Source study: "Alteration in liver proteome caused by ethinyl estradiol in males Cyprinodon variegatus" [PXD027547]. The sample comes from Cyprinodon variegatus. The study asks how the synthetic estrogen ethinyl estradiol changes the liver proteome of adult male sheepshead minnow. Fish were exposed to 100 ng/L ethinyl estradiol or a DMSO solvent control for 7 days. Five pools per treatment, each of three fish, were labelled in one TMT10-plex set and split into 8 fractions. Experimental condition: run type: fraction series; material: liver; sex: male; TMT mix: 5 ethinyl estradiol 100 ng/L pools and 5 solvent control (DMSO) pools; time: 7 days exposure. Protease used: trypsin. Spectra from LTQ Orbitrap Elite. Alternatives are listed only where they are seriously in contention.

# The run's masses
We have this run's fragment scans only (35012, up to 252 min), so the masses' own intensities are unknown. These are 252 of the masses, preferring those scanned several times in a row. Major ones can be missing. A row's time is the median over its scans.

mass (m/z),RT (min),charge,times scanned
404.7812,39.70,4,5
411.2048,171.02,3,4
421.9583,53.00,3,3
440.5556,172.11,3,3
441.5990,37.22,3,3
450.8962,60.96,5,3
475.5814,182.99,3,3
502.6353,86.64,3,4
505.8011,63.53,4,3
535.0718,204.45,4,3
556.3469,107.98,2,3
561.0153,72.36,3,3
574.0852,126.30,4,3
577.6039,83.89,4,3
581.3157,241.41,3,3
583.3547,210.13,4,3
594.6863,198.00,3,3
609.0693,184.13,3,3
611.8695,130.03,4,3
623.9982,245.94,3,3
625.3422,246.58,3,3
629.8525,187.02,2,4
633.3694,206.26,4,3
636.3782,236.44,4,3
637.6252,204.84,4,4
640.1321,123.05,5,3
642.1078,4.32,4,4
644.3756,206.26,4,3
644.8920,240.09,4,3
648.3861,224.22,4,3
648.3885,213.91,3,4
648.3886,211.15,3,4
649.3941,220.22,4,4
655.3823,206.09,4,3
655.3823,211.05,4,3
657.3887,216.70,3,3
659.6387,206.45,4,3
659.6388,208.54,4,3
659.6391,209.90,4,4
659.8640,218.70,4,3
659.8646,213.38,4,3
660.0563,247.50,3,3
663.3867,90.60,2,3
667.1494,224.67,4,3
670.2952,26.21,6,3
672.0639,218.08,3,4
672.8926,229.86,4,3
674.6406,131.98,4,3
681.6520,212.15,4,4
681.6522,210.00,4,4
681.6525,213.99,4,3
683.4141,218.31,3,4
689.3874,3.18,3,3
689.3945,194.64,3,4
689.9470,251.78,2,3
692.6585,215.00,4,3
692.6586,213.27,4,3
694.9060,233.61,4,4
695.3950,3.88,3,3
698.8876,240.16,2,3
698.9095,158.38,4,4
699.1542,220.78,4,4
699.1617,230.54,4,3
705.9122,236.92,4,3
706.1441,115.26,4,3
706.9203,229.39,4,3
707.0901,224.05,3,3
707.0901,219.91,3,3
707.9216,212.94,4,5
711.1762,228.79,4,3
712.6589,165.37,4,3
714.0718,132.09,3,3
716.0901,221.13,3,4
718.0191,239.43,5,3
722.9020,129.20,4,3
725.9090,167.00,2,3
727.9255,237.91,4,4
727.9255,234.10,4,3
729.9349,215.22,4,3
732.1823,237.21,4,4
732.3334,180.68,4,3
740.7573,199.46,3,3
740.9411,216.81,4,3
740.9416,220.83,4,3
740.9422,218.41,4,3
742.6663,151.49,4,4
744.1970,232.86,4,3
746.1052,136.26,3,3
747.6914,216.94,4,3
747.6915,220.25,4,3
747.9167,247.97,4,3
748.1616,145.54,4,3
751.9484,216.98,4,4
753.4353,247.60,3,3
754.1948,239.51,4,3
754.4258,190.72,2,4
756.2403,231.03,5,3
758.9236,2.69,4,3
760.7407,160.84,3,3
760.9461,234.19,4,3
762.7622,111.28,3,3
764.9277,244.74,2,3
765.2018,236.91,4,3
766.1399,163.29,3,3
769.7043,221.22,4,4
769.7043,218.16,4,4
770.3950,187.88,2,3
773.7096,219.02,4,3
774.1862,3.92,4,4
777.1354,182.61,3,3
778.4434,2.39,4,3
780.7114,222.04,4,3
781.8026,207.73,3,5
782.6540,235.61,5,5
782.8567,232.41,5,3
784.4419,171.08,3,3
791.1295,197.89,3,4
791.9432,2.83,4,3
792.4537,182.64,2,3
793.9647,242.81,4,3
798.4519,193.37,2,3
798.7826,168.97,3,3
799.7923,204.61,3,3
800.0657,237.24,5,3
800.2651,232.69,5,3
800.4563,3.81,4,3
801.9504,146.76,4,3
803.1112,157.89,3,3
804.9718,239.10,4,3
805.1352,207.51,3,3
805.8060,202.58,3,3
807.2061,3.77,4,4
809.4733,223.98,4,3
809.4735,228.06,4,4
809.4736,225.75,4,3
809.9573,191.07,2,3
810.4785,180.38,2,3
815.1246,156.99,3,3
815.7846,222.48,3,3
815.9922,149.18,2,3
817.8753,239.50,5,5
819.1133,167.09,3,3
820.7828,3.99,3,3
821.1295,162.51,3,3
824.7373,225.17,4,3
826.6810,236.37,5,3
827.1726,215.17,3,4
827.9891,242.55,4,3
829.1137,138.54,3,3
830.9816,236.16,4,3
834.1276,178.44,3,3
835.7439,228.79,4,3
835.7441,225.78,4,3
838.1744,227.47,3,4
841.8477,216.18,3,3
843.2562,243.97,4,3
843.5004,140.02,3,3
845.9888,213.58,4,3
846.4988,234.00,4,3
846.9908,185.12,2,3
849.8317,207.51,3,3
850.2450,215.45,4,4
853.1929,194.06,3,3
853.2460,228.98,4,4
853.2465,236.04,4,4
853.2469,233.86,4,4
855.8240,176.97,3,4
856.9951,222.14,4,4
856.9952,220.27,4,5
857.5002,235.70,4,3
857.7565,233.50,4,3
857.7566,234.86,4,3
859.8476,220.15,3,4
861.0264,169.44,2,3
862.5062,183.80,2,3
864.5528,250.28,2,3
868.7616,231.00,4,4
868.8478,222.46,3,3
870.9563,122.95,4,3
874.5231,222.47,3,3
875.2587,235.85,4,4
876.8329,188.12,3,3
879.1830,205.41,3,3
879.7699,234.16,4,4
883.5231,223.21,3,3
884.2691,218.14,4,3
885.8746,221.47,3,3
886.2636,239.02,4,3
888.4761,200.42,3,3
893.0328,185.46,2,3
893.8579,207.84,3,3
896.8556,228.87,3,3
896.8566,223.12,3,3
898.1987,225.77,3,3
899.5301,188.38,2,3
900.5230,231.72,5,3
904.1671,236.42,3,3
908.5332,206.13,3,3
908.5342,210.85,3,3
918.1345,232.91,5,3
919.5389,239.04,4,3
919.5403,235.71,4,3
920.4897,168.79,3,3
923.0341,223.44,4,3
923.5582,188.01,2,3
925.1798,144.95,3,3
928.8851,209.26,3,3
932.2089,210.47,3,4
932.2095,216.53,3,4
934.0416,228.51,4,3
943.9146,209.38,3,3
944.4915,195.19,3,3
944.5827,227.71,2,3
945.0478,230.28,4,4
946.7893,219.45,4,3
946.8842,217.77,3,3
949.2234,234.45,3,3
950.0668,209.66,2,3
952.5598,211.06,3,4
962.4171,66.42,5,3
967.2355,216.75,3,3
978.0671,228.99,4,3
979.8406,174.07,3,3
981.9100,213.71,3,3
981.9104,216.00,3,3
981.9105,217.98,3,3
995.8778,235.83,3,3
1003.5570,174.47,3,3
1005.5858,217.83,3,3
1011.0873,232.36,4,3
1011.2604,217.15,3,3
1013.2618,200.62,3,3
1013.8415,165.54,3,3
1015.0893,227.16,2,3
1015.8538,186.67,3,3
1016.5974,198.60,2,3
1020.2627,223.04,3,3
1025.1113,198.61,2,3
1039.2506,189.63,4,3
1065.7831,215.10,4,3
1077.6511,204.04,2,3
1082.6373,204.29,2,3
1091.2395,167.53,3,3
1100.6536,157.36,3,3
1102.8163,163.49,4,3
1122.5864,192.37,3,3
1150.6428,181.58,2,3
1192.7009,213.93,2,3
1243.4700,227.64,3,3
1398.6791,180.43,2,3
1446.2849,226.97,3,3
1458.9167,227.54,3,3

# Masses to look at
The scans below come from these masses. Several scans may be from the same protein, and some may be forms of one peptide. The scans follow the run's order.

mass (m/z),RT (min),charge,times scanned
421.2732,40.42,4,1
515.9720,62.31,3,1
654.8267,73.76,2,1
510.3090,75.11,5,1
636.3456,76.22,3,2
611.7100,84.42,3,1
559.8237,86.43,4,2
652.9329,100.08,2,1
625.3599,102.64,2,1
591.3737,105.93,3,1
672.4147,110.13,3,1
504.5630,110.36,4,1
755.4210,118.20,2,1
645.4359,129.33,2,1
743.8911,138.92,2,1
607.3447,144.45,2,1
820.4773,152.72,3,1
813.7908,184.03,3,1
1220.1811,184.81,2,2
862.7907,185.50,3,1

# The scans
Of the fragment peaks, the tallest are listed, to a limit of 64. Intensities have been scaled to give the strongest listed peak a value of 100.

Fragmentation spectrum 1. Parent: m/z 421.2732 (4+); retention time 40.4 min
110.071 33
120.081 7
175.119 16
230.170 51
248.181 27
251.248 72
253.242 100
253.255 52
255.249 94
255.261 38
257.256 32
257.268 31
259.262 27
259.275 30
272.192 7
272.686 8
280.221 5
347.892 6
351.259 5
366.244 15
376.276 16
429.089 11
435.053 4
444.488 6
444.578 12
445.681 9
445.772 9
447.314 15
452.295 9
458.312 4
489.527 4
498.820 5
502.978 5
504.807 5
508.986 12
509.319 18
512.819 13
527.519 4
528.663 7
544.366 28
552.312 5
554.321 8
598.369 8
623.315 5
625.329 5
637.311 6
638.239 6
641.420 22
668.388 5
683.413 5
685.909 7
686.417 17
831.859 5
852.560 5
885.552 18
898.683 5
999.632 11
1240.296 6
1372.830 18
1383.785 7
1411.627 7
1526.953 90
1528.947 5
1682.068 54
Fragment annotation: 376.276 y1 +K(tmt); 447.314 y2 +A; 544.366 y3 +P; 272.686 y3^2; 641.420 y4 +P; 504.807 y8^2; 366.244 b3^2 +(tmt)-K(tmt)SG; 885.552 b5 +PG; 347.892 b6^3 +R; 512.819 b6-17^2; 1682.068 precursor; 230.170 cleaved tag
Putative peptide: (tmt)-K(tmt)SGPGRPPAK(tmt)
Confidence: very likely

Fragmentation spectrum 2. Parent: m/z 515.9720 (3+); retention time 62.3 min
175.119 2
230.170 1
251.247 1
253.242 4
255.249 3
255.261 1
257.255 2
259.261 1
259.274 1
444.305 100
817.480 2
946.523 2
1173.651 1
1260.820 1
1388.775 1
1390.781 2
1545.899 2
Fragment annotation: 175.119 y1 +R; 817.480 b3 +(tmt)-K(tmt)DD; 946.523 b4 +E; 1173.651 b6 +VQ; 1545.899 precursor; 230.170 cleaved tag
Putative peptide: (tmt)-K(tmt)DDEVQVVR
Confidence: very likely

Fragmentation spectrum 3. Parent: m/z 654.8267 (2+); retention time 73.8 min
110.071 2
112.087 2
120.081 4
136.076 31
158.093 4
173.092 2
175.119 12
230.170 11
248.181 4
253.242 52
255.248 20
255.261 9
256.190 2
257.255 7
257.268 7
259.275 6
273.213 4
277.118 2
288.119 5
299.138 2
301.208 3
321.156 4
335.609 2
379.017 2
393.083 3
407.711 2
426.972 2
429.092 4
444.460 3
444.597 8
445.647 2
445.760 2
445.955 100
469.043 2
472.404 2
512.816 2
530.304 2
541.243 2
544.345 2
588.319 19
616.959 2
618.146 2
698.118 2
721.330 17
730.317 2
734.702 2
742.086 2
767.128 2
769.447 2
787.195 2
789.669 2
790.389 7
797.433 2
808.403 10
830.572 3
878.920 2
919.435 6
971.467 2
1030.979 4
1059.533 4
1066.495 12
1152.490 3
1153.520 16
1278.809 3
Fragment annotation: 175.119 y1 +R; 721.330 y5; 301.208 b1 +(tmt)-A; 588.319 b4 +TAD; 808.403 b6 +YG; 971.467 b7 +Y; 158.093 y1-17; 321.156 y2-17; 541.243 y4-17; 790.389 b6-18; 273.213 a1; 288.119 int. TAD; 112.087 Imm-R-17; 136.076 Imm-Y; 230.170 cleaved tag
Putative peptide: (tmt)-ATADYGYYR
Confidence: likely

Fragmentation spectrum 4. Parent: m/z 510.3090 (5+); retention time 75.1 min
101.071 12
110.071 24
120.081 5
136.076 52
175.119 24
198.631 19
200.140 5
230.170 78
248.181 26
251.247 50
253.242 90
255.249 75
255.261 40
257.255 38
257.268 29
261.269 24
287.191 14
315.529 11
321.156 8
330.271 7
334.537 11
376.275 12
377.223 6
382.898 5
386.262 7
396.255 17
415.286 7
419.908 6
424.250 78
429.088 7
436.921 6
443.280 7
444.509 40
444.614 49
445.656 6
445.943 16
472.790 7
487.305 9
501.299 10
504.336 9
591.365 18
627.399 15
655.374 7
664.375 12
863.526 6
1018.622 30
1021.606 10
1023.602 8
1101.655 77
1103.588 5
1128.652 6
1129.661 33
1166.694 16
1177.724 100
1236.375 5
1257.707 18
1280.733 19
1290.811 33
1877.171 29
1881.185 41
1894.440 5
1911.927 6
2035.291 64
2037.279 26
Fragment annotation: 175.119 y1 +R; 664.375 y5; 1177.724 y8 +GK(tmt)V; 1290.811 y9 +I; 287.191 b1 +(tmt)-G; 424.250 b2 +H; 472.790 b4^2 +YK(tmt); 315.529 b4^3; 501.299 b5^2 +G; 334.537 b5^3; 1129.661 b6 +Q; 377.223 b6^3; 1257.707 b7 +Q; 419.908 b7^3; 321.156 y2-17; 396.255 a2; 1101.655 a6; 101.071 Imm-Q; 110.071 Imm-H; 136.076 Imm-Y; 230.170 cleaved tag
Putative peptide: (tmt)-GHYK(tmt)GQQIGK(tmt)VVQVYR
Confidence: near certain

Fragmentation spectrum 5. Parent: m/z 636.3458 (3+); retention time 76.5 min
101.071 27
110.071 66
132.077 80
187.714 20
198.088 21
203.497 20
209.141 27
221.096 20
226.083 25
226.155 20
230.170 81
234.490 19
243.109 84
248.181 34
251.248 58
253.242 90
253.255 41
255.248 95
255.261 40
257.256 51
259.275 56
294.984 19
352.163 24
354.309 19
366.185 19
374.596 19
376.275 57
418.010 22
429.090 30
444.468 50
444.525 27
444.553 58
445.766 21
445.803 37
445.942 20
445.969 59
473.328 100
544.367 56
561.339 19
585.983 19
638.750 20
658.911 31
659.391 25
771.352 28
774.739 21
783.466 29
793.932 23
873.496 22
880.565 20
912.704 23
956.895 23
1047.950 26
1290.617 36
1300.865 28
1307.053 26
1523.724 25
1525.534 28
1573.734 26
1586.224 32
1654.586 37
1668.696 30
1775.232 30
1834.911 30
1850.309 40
Fragment annotation: none
Putative peptide: unknown

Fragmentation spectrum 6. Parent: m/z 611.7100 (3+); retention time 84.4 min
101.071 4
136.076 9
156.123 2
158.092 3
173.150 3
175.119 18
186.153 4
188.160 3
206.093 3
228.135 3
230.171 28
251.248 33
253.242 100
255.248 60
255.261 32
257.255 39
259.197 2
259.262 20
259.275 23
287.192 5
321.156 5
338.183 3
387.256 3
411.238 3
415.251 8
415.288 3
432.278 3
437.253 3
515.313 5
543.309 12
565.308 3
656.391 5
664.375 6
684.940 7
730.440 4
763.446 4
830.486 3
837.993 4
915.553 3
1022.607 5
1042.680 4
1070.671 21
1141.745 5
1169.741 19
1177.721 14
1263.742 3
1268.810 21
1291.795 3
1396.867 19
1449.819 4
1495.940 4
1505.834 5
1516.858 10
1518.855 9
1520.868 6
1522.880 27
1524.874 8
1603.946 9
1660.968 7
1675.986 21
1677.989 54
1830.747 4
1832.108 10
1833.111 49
Compared with scan 4, the neutral mass is about 714.40 Da lighter. Shared peaks include that scan's b1, y1, y5 and y8. Moved by the same mass: that scan's b6 to 415.251 (b2 here), b7 to 543.309 (b3 here).
Fragment annotation: 175.119 y1 +R; 338.183 y2 +Y; 437.253 y3 +V; 565.308 y4 +Q; 664.375 y5 +V; 763.446 y6 +V; 1177.721 y8 +GK(tmt); 287.192 b1 +(tmt)-G; 415.251 b2 +Q; 543.309 b3 +Q; 656.391 b4 +I; 1070.671 b6 +GK(tmt); 1169.741 b7 +V; 1268.810 b8 +V; 1396.867 b9 +Q; 1495.940 b10 +V; 158.092 y1-17; 321.156 y2-17; 259.197 a1; 387.256 a2; 515.313 a3; 1042.680 a6; 1141.745 a7; 1833.111 precursor; 101.071 Imm-Q; 136.076 Imm-Y; 230.171 cleaved tag
Putative peptide: (tmt)-GQQIGK(tmt)VVQVYR
Confidence: near certain

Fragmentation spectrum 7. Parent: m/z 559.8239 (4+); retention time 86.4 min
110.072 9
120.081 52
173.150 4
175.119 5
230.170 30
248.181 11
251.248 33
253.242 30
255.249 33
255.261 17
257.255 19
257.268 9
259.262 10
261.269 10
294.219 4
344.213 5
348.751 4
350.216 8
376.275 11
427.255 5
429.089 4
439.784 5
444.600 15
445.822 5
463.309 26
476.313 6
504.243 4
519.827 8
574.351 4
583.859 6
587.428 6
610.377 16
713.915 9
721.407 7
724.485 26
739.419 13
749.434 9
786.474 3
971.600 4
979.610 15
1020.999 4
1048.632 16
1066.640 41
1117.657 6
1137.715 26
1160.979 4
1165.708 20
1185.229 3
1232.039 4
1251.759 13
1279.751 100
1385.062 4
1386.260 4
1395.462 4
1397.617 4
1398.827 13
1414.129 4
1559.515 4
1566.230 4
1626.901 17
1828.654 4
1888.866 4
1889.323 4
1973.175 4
Fragment annotation: 376.275 y1 +K(tmt); 463.309 y2 +S; 610.377 y3 +F; 739.419 y4 +E; 587.428 b1 +(tmt)-K(tmt); 294.219 b1^2; 724.485 b2 +H; 439.784 b4^2 +PG; 979.610 b5 +T; 1066.640 b6 +S; 1165.708 b7 +V; 1279.751 b8 +N; 427.255 b8^3; 713.915 b9^2 +F; 749.434 b10^2 +A; 1626.901 b11 +E; 721.407 y4-18; 1048.632 b6-18; 574.351 b7-18^2; 1137.715 a7; 1251.759 a8; 110.072 Imm-H; 120.081 Imm-F; 230.170 cleaved tag
Putative peptide: (tmt)-K(tmt)HPGTSVNFAEFSK(tmt)
Confidence: near certain

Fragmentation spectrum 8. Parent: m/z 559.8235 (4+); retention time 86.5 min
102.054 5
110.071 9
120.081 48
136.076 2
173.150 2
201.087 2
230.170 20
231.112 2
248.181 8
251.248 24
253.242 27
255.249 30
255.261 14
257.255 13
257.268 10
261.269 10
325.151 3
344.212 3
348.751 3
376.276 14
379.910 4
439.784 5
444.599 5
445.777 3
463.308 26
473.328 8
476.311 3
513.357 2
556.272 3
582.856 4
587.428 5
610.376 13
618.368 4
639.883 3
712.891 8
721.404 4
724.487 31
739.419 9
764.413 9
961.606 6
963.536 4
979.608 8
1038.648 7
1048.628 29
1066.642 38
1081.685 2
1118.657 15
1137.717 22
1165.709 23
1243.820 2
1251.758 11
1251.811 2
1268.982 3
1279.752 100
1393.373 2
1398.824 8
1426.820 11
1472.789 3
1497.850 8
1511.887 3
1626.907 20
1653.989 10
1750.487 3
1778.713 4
Same precursor as scan 7 and at about the same time. Shared peaks include scan 7's b6, b7, b8, b11, y1, y2, y3 and y4.
Fragment annotation: 376.276 y1 +K(tmt); 463.308 y2 +S; 610.376 y3 +F; 739.419 y4 +E; 587.428 b1 +(tmt)-K(tmt); 724.487 b2 +H; 439.784 b4^2 +PG; 979.608 b5 +T; 1066.642 b6 +S; 1165.709 b7 +V; 1279.752 b8 +N; 1426.820 b9 +F; 1497.850 b10 +A; 1626.907 b11 +E; 721.404 y4-18; 961.606 b5-18; 1048.628 b6-18; 1038.648 a6; 1137.717 a7; 1251.758 a8; 1398.824 a9; 201.087 int. AE; 556.272 int. PGTSVN; 102.054 Imm-E; 110.071 Imm-H; 120.081 Imm-F; 230.170 cleaved tag
Putative peptide: (tmt)-K(tmt)HPGTSVNFAEFSK(tmt)
Confidence: near certain

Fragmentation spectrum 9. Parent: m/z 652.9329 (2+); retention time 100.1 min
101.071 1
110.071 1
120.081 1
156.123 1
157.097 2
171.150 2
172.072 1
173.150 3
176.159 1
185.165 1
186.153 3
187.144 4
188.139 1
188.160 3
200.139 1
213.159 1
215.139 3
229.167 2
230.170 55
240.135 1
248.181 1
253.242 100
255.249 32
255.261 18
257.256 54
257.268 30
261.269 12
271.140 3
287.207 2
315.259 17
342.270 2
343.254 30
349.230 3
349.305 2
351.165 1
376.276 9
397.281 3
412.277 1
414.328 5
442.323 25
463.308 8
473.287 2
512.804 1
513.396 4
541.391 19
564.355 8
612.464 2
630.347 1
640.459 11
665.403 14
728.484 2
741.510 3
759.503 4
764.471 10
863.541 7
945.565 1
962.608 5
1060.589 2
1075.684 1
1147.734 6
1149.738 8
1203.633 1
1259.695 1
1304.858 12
Fragment annotation: none
Putative peptide: none found

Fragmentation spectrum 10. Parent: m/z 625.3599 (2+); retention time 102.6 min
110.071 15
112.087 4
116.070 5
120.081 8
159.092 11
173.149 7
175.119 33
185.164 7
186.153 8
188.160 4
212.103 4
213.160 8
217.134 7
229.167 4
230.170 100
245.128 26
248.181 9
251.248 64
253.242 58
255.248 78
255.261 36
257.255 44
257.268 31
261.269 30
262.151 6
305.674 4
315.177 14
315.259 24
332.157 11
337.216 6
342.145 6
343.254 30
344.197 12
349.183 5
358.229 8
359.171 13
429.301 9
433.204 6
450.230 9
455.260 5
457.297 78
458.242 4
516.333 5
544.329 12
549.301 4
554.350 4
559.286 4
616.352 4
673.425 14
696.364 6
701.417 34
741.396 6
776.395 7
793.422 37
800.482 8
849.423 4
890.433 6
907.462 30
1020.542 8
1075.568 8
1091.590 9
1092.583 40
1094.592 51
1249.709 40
Fragment annotation: 175.119 y1 +R; 262.151 y2 +S; 349.183 y3 +S; 450.230 y4 +T; 549.301 y5 +V; 696.364 y6 +F; 793.422 y7 +P; 907.462 y8 +N; 343.254 b1 +(tmt)-L; 457.297 b2 +N; 554.350 b3 +P; 701.417 b4 +F; 800.482 b5 +V; 332.157 y3-17; 433.204 y4-17; 776.395 y7-17; 890.433 y8-17; 315.259 a1; 429.301 a2; 673.425 a4; 616.352 precursor-18^2; 1249.709 precursor; 344.197 int. PFV; 359.171 int. NPF; 458.242 int. NPFV; 112.087 Imm-R-17; 120.081 Imm-F; 230.170 cleaved tag
Putative peptide: (tmt)-LNPFVTSSR
Confidence: near certain

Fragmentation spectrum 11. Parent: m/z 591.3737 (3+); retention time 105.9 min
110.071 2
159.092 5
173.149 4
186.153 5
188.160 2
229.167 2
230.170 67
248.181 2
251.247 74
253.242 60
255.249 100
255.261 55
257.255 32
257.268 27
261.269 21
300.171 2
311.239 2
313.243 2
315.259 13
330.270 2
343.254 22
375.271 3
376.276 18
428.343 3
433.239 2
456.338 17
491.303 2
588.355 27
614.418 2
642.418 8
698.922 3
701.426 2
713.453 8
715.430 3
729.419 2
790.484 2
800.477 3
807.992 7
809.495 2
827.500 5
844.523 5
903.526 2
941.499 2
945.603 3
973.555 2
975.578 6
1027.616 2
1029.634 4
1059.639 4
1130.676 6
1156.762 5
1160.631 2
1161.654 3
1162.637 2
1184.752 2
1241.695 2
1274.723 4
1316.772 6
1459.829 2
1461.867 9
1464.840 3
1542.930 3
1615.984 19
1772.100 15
Fragment annotation: 376.276 y1 +K(tmt); 491.303 y2 +D; 588.355 y3 +P; 945.603 y4 +K(tmt); 1316.772 y7 +WAN; 715.430 y8^2 +L; 343.254 b1 +(tmt)-L; 456.338 b2 +L; 642.418 b3 +W; 713.453 b4 +A; 827.500 b5 +N; 1184.752 b6 +K(tmt); 698.922 b8^2 +PD; 809.495 b5-18; 315.259 a1; 428.343 a2; 614.418 a3; 1156.762 a6; 1772.100 precursor; 729.419 int. WANK(tmt); 159.092 Imm-W; 230.170 cleaved tag
Putative peptide: (tmt)-LLWANK(tmt)PDK(tmt)
Confidence: near certain

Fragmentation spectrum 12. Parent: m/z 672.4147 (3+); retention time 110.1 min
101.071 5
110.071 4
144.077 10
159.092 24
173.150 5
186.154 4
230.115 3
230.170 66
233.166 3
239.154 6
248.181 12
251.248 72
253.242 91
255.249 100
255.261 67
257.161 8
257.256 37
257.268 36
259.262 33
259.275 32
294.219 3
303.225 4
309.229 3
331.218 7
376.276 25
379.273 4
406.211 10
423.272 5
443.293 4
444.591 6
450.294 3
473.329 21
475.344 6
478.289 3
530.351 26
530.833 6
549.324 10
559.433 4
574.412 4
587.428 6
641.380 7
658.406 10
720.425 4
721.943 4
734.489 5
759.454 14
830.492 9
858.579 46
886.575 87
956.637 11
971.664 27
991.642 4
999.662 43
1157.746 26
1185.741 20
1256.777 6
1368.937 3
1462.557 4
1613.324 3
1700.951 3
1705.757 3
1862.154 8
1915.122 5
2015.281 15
Fragment annotation: 376.276 y1 +K(tmt); 473.329 y2 +P; 530.351 y3 +G; 658.406 y4 +Q; 759.454 y5 +T; 830.492 y6 +A; 587.428 b1 +(tmt)-K(tmt); 294.219 b1^2; 379.273 b3^2 +LG; 886.575 b4 +E; 999.662 b5 +L; 1185.741 b6 +W; 1256.777 b7 +A; 641.380 y4-17; 559.433 a1; 858.579 a4; 971.664 a5; 1157.746 a6; 101.071 Imm-Q; 159.092 Imm-W; 230.170 cleaved tag
Putative peptide: (tmt)-K(tmt)LGELWATQGPK(tmt)
Confidence: near certain

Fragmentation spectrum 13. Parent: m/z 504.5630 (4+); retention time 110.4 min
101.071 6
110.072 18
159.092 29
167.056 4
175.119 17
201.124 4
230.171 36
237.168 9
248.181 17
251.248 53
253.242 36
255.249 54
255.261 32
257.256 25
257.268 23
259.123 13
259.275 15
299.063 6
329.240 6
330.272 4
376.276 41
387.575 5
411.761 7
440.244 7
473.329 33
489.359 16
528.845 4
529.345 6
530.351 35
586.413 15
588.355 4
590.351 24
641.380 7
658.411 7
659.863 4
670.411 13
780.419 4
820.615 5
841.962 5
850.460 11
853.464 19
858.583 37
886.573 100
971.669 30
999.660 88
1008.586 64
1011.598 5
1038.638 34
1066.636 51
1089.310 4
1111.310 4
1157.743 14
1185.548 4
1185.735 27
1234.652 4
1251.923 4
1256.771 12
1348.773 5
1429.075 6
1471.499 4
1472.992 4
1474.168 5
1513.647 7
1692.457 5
The same neutral mass as scan 12, in a different charge state and at about the same time. The peaks in common include scan 12's b4, b5, b6, b7, y1, y2, y3 and y4.
Fragment annotation: 376.276 y1 +K(tmt); 473.329 y2 +P; 237.168 y2^2; 530.351 y3 +G; 658.411 y4 +Q; 886.573 b4; 999.660 b5 +L; 1185.735 b6 +W; 1256.771 b7 +A; 641.380 y4-17; 670.411 b8-18^2; 858.583 a4; 971.669 a5; 1157.743 a6; 101.071 Imm-Q; 159.092 Imm-W; 230.171 cleaved tag
Putative peptide: (tmt)-K(tmt)LGELWATQGPK(tmt)
Confidence: near certain

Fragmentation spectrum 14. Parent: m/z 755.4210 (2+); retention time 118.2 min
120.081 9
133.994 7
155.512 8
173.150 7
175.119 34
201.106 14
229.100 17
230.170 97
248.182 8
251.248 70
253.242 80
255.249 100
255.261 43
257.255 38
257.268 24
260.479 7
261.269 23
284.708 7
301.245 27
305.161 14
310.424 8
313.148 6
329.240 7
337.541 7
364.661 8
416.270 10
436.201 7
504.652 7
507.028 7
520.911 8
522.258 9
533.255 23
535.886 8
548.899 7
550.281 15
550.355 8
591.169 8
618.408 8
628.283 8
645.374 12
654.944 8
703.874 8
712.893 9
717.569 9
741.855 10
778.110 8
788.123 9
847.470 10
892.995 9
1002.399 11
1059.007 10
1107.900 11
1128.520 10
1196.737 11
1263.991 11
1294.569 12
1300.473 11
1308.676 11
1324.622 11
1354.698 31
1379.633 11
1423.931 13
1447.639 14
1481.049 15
Fragment annotation: 175.119 y1 +R; 550.281 y4 +PMF; 329.240 b1 +(tmt)-V; 416.270 b2 +S; 645.374 b4 +TQ; 847.470 b6 +TT; 305.161 y2-17; 436.201 y3-17; 533.255 y4-17; 301.245 a1; 120.081 Imm-F; 230.170 cleaved tag
Putative peptide: (tmt)-VSTQTTLPMFR
Confidence: near certain

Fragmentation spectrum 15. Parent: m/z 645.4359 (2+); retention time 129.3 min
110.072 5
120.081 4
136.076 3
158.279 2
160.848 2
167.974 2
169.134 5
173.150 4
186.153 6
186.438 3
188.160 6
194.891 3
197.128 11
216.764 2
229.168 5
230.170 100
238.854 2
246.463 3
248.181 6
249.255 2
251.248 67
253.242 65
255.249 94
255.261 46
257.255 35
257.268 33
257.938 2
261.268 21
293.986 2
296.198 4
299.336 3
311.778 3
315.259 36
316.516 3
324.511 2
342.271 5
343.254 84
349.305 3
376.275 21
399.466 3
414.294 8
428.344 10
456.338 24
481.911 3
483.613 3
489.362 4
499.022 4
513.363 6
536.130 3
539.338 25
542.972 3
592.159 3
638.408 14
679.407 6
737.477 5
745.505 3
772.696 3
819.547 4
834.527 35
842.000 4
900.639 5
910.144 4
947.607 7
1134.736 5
Fragment annotation: 376.275 y1 +K(tmt); 539.338 y2 +Y; 638.408 y3 +V; 737.477 y4 +V; 834.527 y5 +P; 947.607 y6 +I; 343.254 b1 +(tmt)-L; 456.338 b2 +I; 315.259 a1; 428.344 a2; 296.198 int. PVV; 136.076 Imm-Y; 230.170 cleaved tag
Putative peptide: (tmt)-LIPVVYK(tmt)
Confidence: toss-up
Not ruled out: (tmt)-IIPVVYK(tmt) [toss-up]
These differ only by I and L, which have the same mass.

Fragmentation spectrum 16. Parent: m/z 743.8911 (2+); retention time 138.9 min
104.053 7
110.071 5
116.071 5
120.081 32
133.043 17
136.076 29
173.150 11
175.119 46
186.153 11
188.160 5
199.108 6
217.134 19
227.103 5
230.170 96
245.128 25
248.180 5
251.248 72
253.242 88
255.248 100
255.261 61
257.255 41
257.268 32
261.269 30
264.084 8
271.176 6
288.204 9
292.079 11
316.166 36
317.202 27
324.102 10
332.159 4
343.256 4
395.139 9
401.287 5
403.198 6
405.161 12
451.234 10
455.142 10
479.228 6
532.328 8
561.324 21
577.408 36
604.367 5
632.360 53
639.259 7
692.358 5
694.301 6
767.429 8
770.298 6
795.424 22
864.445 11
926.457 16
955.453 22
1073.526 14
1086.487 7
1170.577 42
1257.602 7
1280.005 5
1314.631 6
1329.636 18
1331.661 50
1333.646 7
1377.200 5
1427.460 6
Fragment annotation: 175.119 y1 +R; 288.204 y2 +I; 401.287 y3 +L; 532.328 y4 +M; 692.358 y5 +C(cam); 926.457 y7 +AY; 1073.526 y8 +F; 1170.577 y9 +P; 317.202 b1 +(tmt)-S; 561.324 b3 +PF; 632.360 b4 +A; 795.424 b5 +Y; 955.453 b6 +C(cam); 1086.487 b7 +M; 271.176 y2-17; 604.367 a4; 767.429 a5; 316.166 int. PFA; 395.139 int. AYC(cam); 405.161 int. C(cam)ML; 455.142 int. YC(cam)M; 479.228 int. PFAY; 639.259 int. PFAYC(cam); 770.298 int. PFAYC(cam)M; 104.053 Imm-M; 120.081 Imm-F; 133.043 Imm-C(cam); 136.076 Imm-Y; 230.170 cleaved tag
Putative peptide: (tmt)-SPFAYC(cam)MLIR
Confidence: near certain

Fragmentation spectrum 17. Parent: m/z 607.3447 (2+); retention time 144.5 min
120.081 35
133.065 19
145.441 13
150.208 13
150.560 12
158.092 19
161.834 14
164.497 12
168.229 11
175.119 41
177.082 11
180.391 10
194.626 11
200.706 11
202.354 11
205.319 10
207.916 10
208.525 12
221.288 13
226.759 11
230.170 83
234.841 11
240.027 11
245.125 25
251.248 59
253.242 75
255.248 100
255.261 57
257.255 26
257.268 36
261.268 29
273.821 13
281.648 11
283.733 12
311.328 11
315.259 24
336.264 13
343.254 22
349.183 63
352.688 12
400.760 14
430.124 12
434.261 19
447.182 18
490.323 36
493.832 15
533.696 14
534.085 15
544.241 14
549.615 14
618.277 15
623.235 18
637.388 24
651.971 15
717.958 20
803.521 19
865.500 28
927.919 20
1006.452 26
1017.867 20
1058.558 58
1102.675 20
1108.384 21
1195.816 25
Fragment annotation: 175.119 y1 +R; 349.183 y3 +SS; 343.254 b1 +(tmt)-L; 490.323 b2 +F; 637.388 b3 +F; 865.500 b5 +LD; 158.092 y1-17; 245.125 y2-17; 447.182 y4-17; 315.259 a1; 120.081 Imm-F; 230.170 cleaved tag
Putative peptide: (tmt)-LFFLDSSR
Confidence: very likely

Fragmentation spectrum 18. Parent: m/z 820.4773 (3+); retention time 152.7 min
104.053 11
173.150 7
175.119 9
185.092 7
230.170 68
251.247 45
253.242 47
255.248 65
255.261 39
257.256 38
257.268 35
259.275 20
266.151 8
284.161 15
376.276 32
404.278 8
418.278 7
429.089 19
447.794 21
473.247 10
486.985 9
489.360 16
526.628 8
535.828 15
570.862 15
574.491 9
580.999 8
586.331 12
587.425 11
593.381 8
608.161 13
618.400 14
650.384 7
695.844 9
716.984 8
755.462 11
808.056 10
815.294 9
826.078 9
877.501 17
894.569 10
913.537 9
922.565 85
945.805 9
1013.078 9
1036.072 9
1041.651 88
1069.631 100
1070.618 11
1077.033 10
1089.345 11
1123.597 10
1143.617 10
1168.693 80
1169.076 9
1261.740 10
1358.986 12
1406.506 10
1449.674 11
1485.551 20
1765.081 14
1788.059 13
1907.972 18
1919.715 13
Fragment annotation: 376.276 y1 +K(tmt); 489.360 y2 +I; 618.400 y3 +E; 877.501 y5 +MQ; 587.425 b1 +(tmt)-K(tmt); 418.278 b3^2 +TF; 922.565 b4 +S; 1069.631 b5 +F; 1168.693 b6 +V; 650.384 b7^2 +M; 1143.617 y8-17; 1041.651 a5; 266.151 int. PSV-18; 284.161 int. PSV; 104.053 Imm-M; 230.170 cleaved tag
Putative peptide: (tmt)-K(tmt)TFSFVMPSVMQEIK(tmt)
Confidence: very likely

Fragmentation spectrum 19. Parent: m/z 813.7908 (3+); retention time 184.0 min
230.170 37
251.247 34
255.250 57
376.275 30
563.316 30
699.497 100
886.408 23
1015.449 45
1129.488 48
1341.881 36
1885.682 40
Fragment annotation: 376.275 y1 +K(tmt); 699.497 y4 +PII; 563.316 b2 +(tmt)-WF; 886.408 b4 +YC(cam); 1015.449 b5 +E; 1129.488 b6 +N; 230.170 cleaved tag
Putative peptide: (tmt)-WFYC(cam)ENLGTQLVPIIK(tmt)
Confidence: very likely

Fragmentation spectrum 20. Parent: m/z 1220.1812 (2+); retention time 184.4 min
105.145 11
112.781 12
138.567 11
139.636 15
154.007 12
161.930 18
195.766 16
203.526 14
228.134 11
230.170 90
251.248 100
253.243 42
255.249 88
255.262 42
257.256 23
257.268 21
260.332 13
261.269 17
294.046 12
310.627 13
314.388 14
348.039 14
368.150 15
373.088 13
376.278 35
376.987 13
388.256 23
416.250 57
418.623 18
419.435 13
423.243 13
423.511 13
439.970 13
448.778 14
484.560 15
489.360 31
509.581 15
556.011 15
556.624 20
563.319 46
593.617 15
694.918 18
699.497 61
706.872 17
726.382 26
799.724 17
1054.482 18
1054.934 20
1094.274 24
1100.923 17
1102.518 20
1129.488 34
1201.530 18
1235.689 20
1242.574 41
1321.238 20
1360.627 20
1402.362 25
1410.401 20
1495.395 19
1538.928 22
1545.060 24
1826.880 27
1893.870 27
The same neutral mass as scan 19, at another charge and at about the same time. Shared peaks include that scan's b2, y1 and y4.
Fragment annotation: 376.278 y1 +K(tmt); 489.360 y2 +I; 699.497 y4 +PI; 416.250 b1 +(tmt)-W; 563.319 b2 +F; 726.382 b3 +Y; 1242.574 b7; 388.256 a1; 230.170 cleaved tag
Putative peptide: (tmt)-WFYC(cam)ENLGTQLVPIIK(tmt)
Confidence: near certain

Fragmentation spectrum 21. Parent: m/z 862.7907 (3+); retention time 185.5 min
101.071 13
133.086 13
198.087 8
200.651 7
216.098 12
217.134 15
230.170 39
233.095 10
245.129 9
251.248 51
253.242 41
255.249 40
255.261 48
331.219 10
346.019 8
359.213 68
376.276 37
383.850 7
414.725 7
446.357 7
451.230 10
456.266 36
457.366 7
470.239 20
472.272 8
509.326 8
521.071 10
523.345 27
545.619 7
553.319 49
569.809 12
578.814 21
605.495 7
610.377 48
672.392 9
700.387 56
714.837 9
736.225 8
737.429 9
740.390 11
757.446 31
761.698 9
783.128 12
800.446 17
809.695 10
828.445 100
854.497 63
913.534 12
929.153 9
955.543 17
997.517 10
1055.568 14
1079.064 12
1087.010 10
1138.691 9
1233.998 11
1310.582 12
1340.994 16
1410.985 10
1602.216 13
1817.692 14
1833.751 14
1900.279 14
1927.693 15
Fragment annotation: 376.276 y1 +K(tmt); 523.345 y2 +F; 610.377 y3 +S; 757.446 y4 +F; 854.497 y5 +P; 955.543 y6 +T; 359.213 b1 +(tmt)-E; 456.266 b2 +P; 553.319 b3 +P; 700.387 b4 +F; 828.445 b5 +Q; 1055.568 b7 +LN; 331.219 a1; 672.392 a4; 800.446 a5; 198.087 int. NT-18; 216.098 int. NT; 217.134 int. PF-28; 233.095 int. TM; 245.129 int. PF; 470.239 int. PPFQ; 101.071 Imm-Q; 230.170 cleaved tag
Putative peptide: (tmt)-EPPFQLNTMNVMTPFSFK(tmt)
Confidence: near certain

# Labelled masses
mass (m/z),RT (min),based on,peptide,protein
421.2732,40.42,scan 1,(tmt)-K(tmt)SGPGRPPAK(tmt),High mobility group protein B2 (A0A3Q2DWK4)
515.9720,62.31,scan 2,(tmt)-K(tmt)DDEVQVVR,Ribosomal protein L26 (A0A3Q2CYI7)
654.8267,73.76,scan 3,(tmt)-ATADYGYYR (uncertain),"Solute carrier family 37 member 4a (A0A3Q2CRZ8), if the peptide is right"
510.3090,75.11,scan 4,(tmt)-GHYK(tmt)GQQIGK(tmt)VVQVYR,Ribosomal protein L26 (A0A3Q2CYI7)
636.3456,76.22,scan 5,unlabelled,-
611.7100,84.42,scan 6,(tmt)-GQQIGK(tmt)VVQVYR,Ribosomal protein L26 (A0A3Q2CYI7)
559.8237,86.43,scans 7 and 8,(tmt)-K(tmt)HPGTSVNFAEFSK(tmt),High mobility group protein B2 (A0A3Q2DWK4)
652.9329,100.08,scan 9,unlabelled,-
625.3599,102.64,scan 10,(tmt)-LNPFVTSSR,Ribosomal protein L26 (A0A3Q2CYI7)
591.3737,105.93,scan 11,(tmt)-LLWANK(tmt)PDK(tmt),Sorting nexin-1 (A0A3Q2CTD2)
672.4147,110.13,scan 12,(tmt)-K(tmt)LGELWATQGPK(tmt),High mobility group protein B2 (A0A3Q2DWK4)
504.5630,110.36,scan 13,(tmt)-K(tmt)LGELWATQGPK(tmt),High mobility group protein B2 (A0A3Q2DWK4)
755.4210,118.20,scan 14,(tmt)-VSTQTTLPMFR,Sorting nexin-1 (A0A3Q2CTD2)
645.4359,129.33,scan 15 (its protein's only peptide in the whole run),(tmt)-LIPVVYK(tmt) (I or L uncertain),Myeloid differentiation primary response protein MyD88 (A0A3Q2DIB3) (rests on one peptide)
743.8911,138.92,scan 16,(tmt)-SPFAYC(cam)MLIR,Coatomer subunit gamma (A0A3Q2CPV2)
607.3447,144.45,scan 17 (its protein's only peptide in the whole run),(tmt)-LFFLDSSR,Arachidonate--CoA ligase (A0A3Q2CUZ2) (rests on one peptide)
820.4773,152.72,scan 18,(tmt)-K(tmt)TFSFVMPSVMQEIK(tmt),Solute carrier family 37 member 4a (A0A3Q2CRZ8)
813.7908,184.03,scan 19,(tmt)-WFYC(cam)ENLGTQLVPIIK(tmt),HAAO
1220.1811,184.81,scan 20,(tmt)-WFYC(cam)ENLGTQLVPIIK(tmt),HAAO
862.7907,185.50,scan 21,(tmt)-EPPFQLNTMNVMTPFSFK(tmt),HAAO

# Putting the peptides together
- Scans 1, 7, 8, 12 and 13: 3 peptides of High mobility group protein B2 (A0A3Q2DWK4). These scans cover residues 29-42, 128-139 and 176-185 of its 213 residues.
- Scans 2, 4, 6 and 10: 4 peptides of Ribosomal protein L26 (A0A3Q2CYI7). These scans cover residues 3-11 and 51-75 of its 145 residues.
- Scans 11 and 14: 2 peptides of Sorting nexin-1 (A0A3Q2CTD2). These scans cover residues 384-394 and 654-662 of its 739 residues.
- Scans 19, 20 and 21: 2 peptides of 3-hydroxyanthranilate 3,4-dioxygenase (HAAO, A0A3Q2D658). These scans cover residues 134-149 and 170-187 of its 287 residues.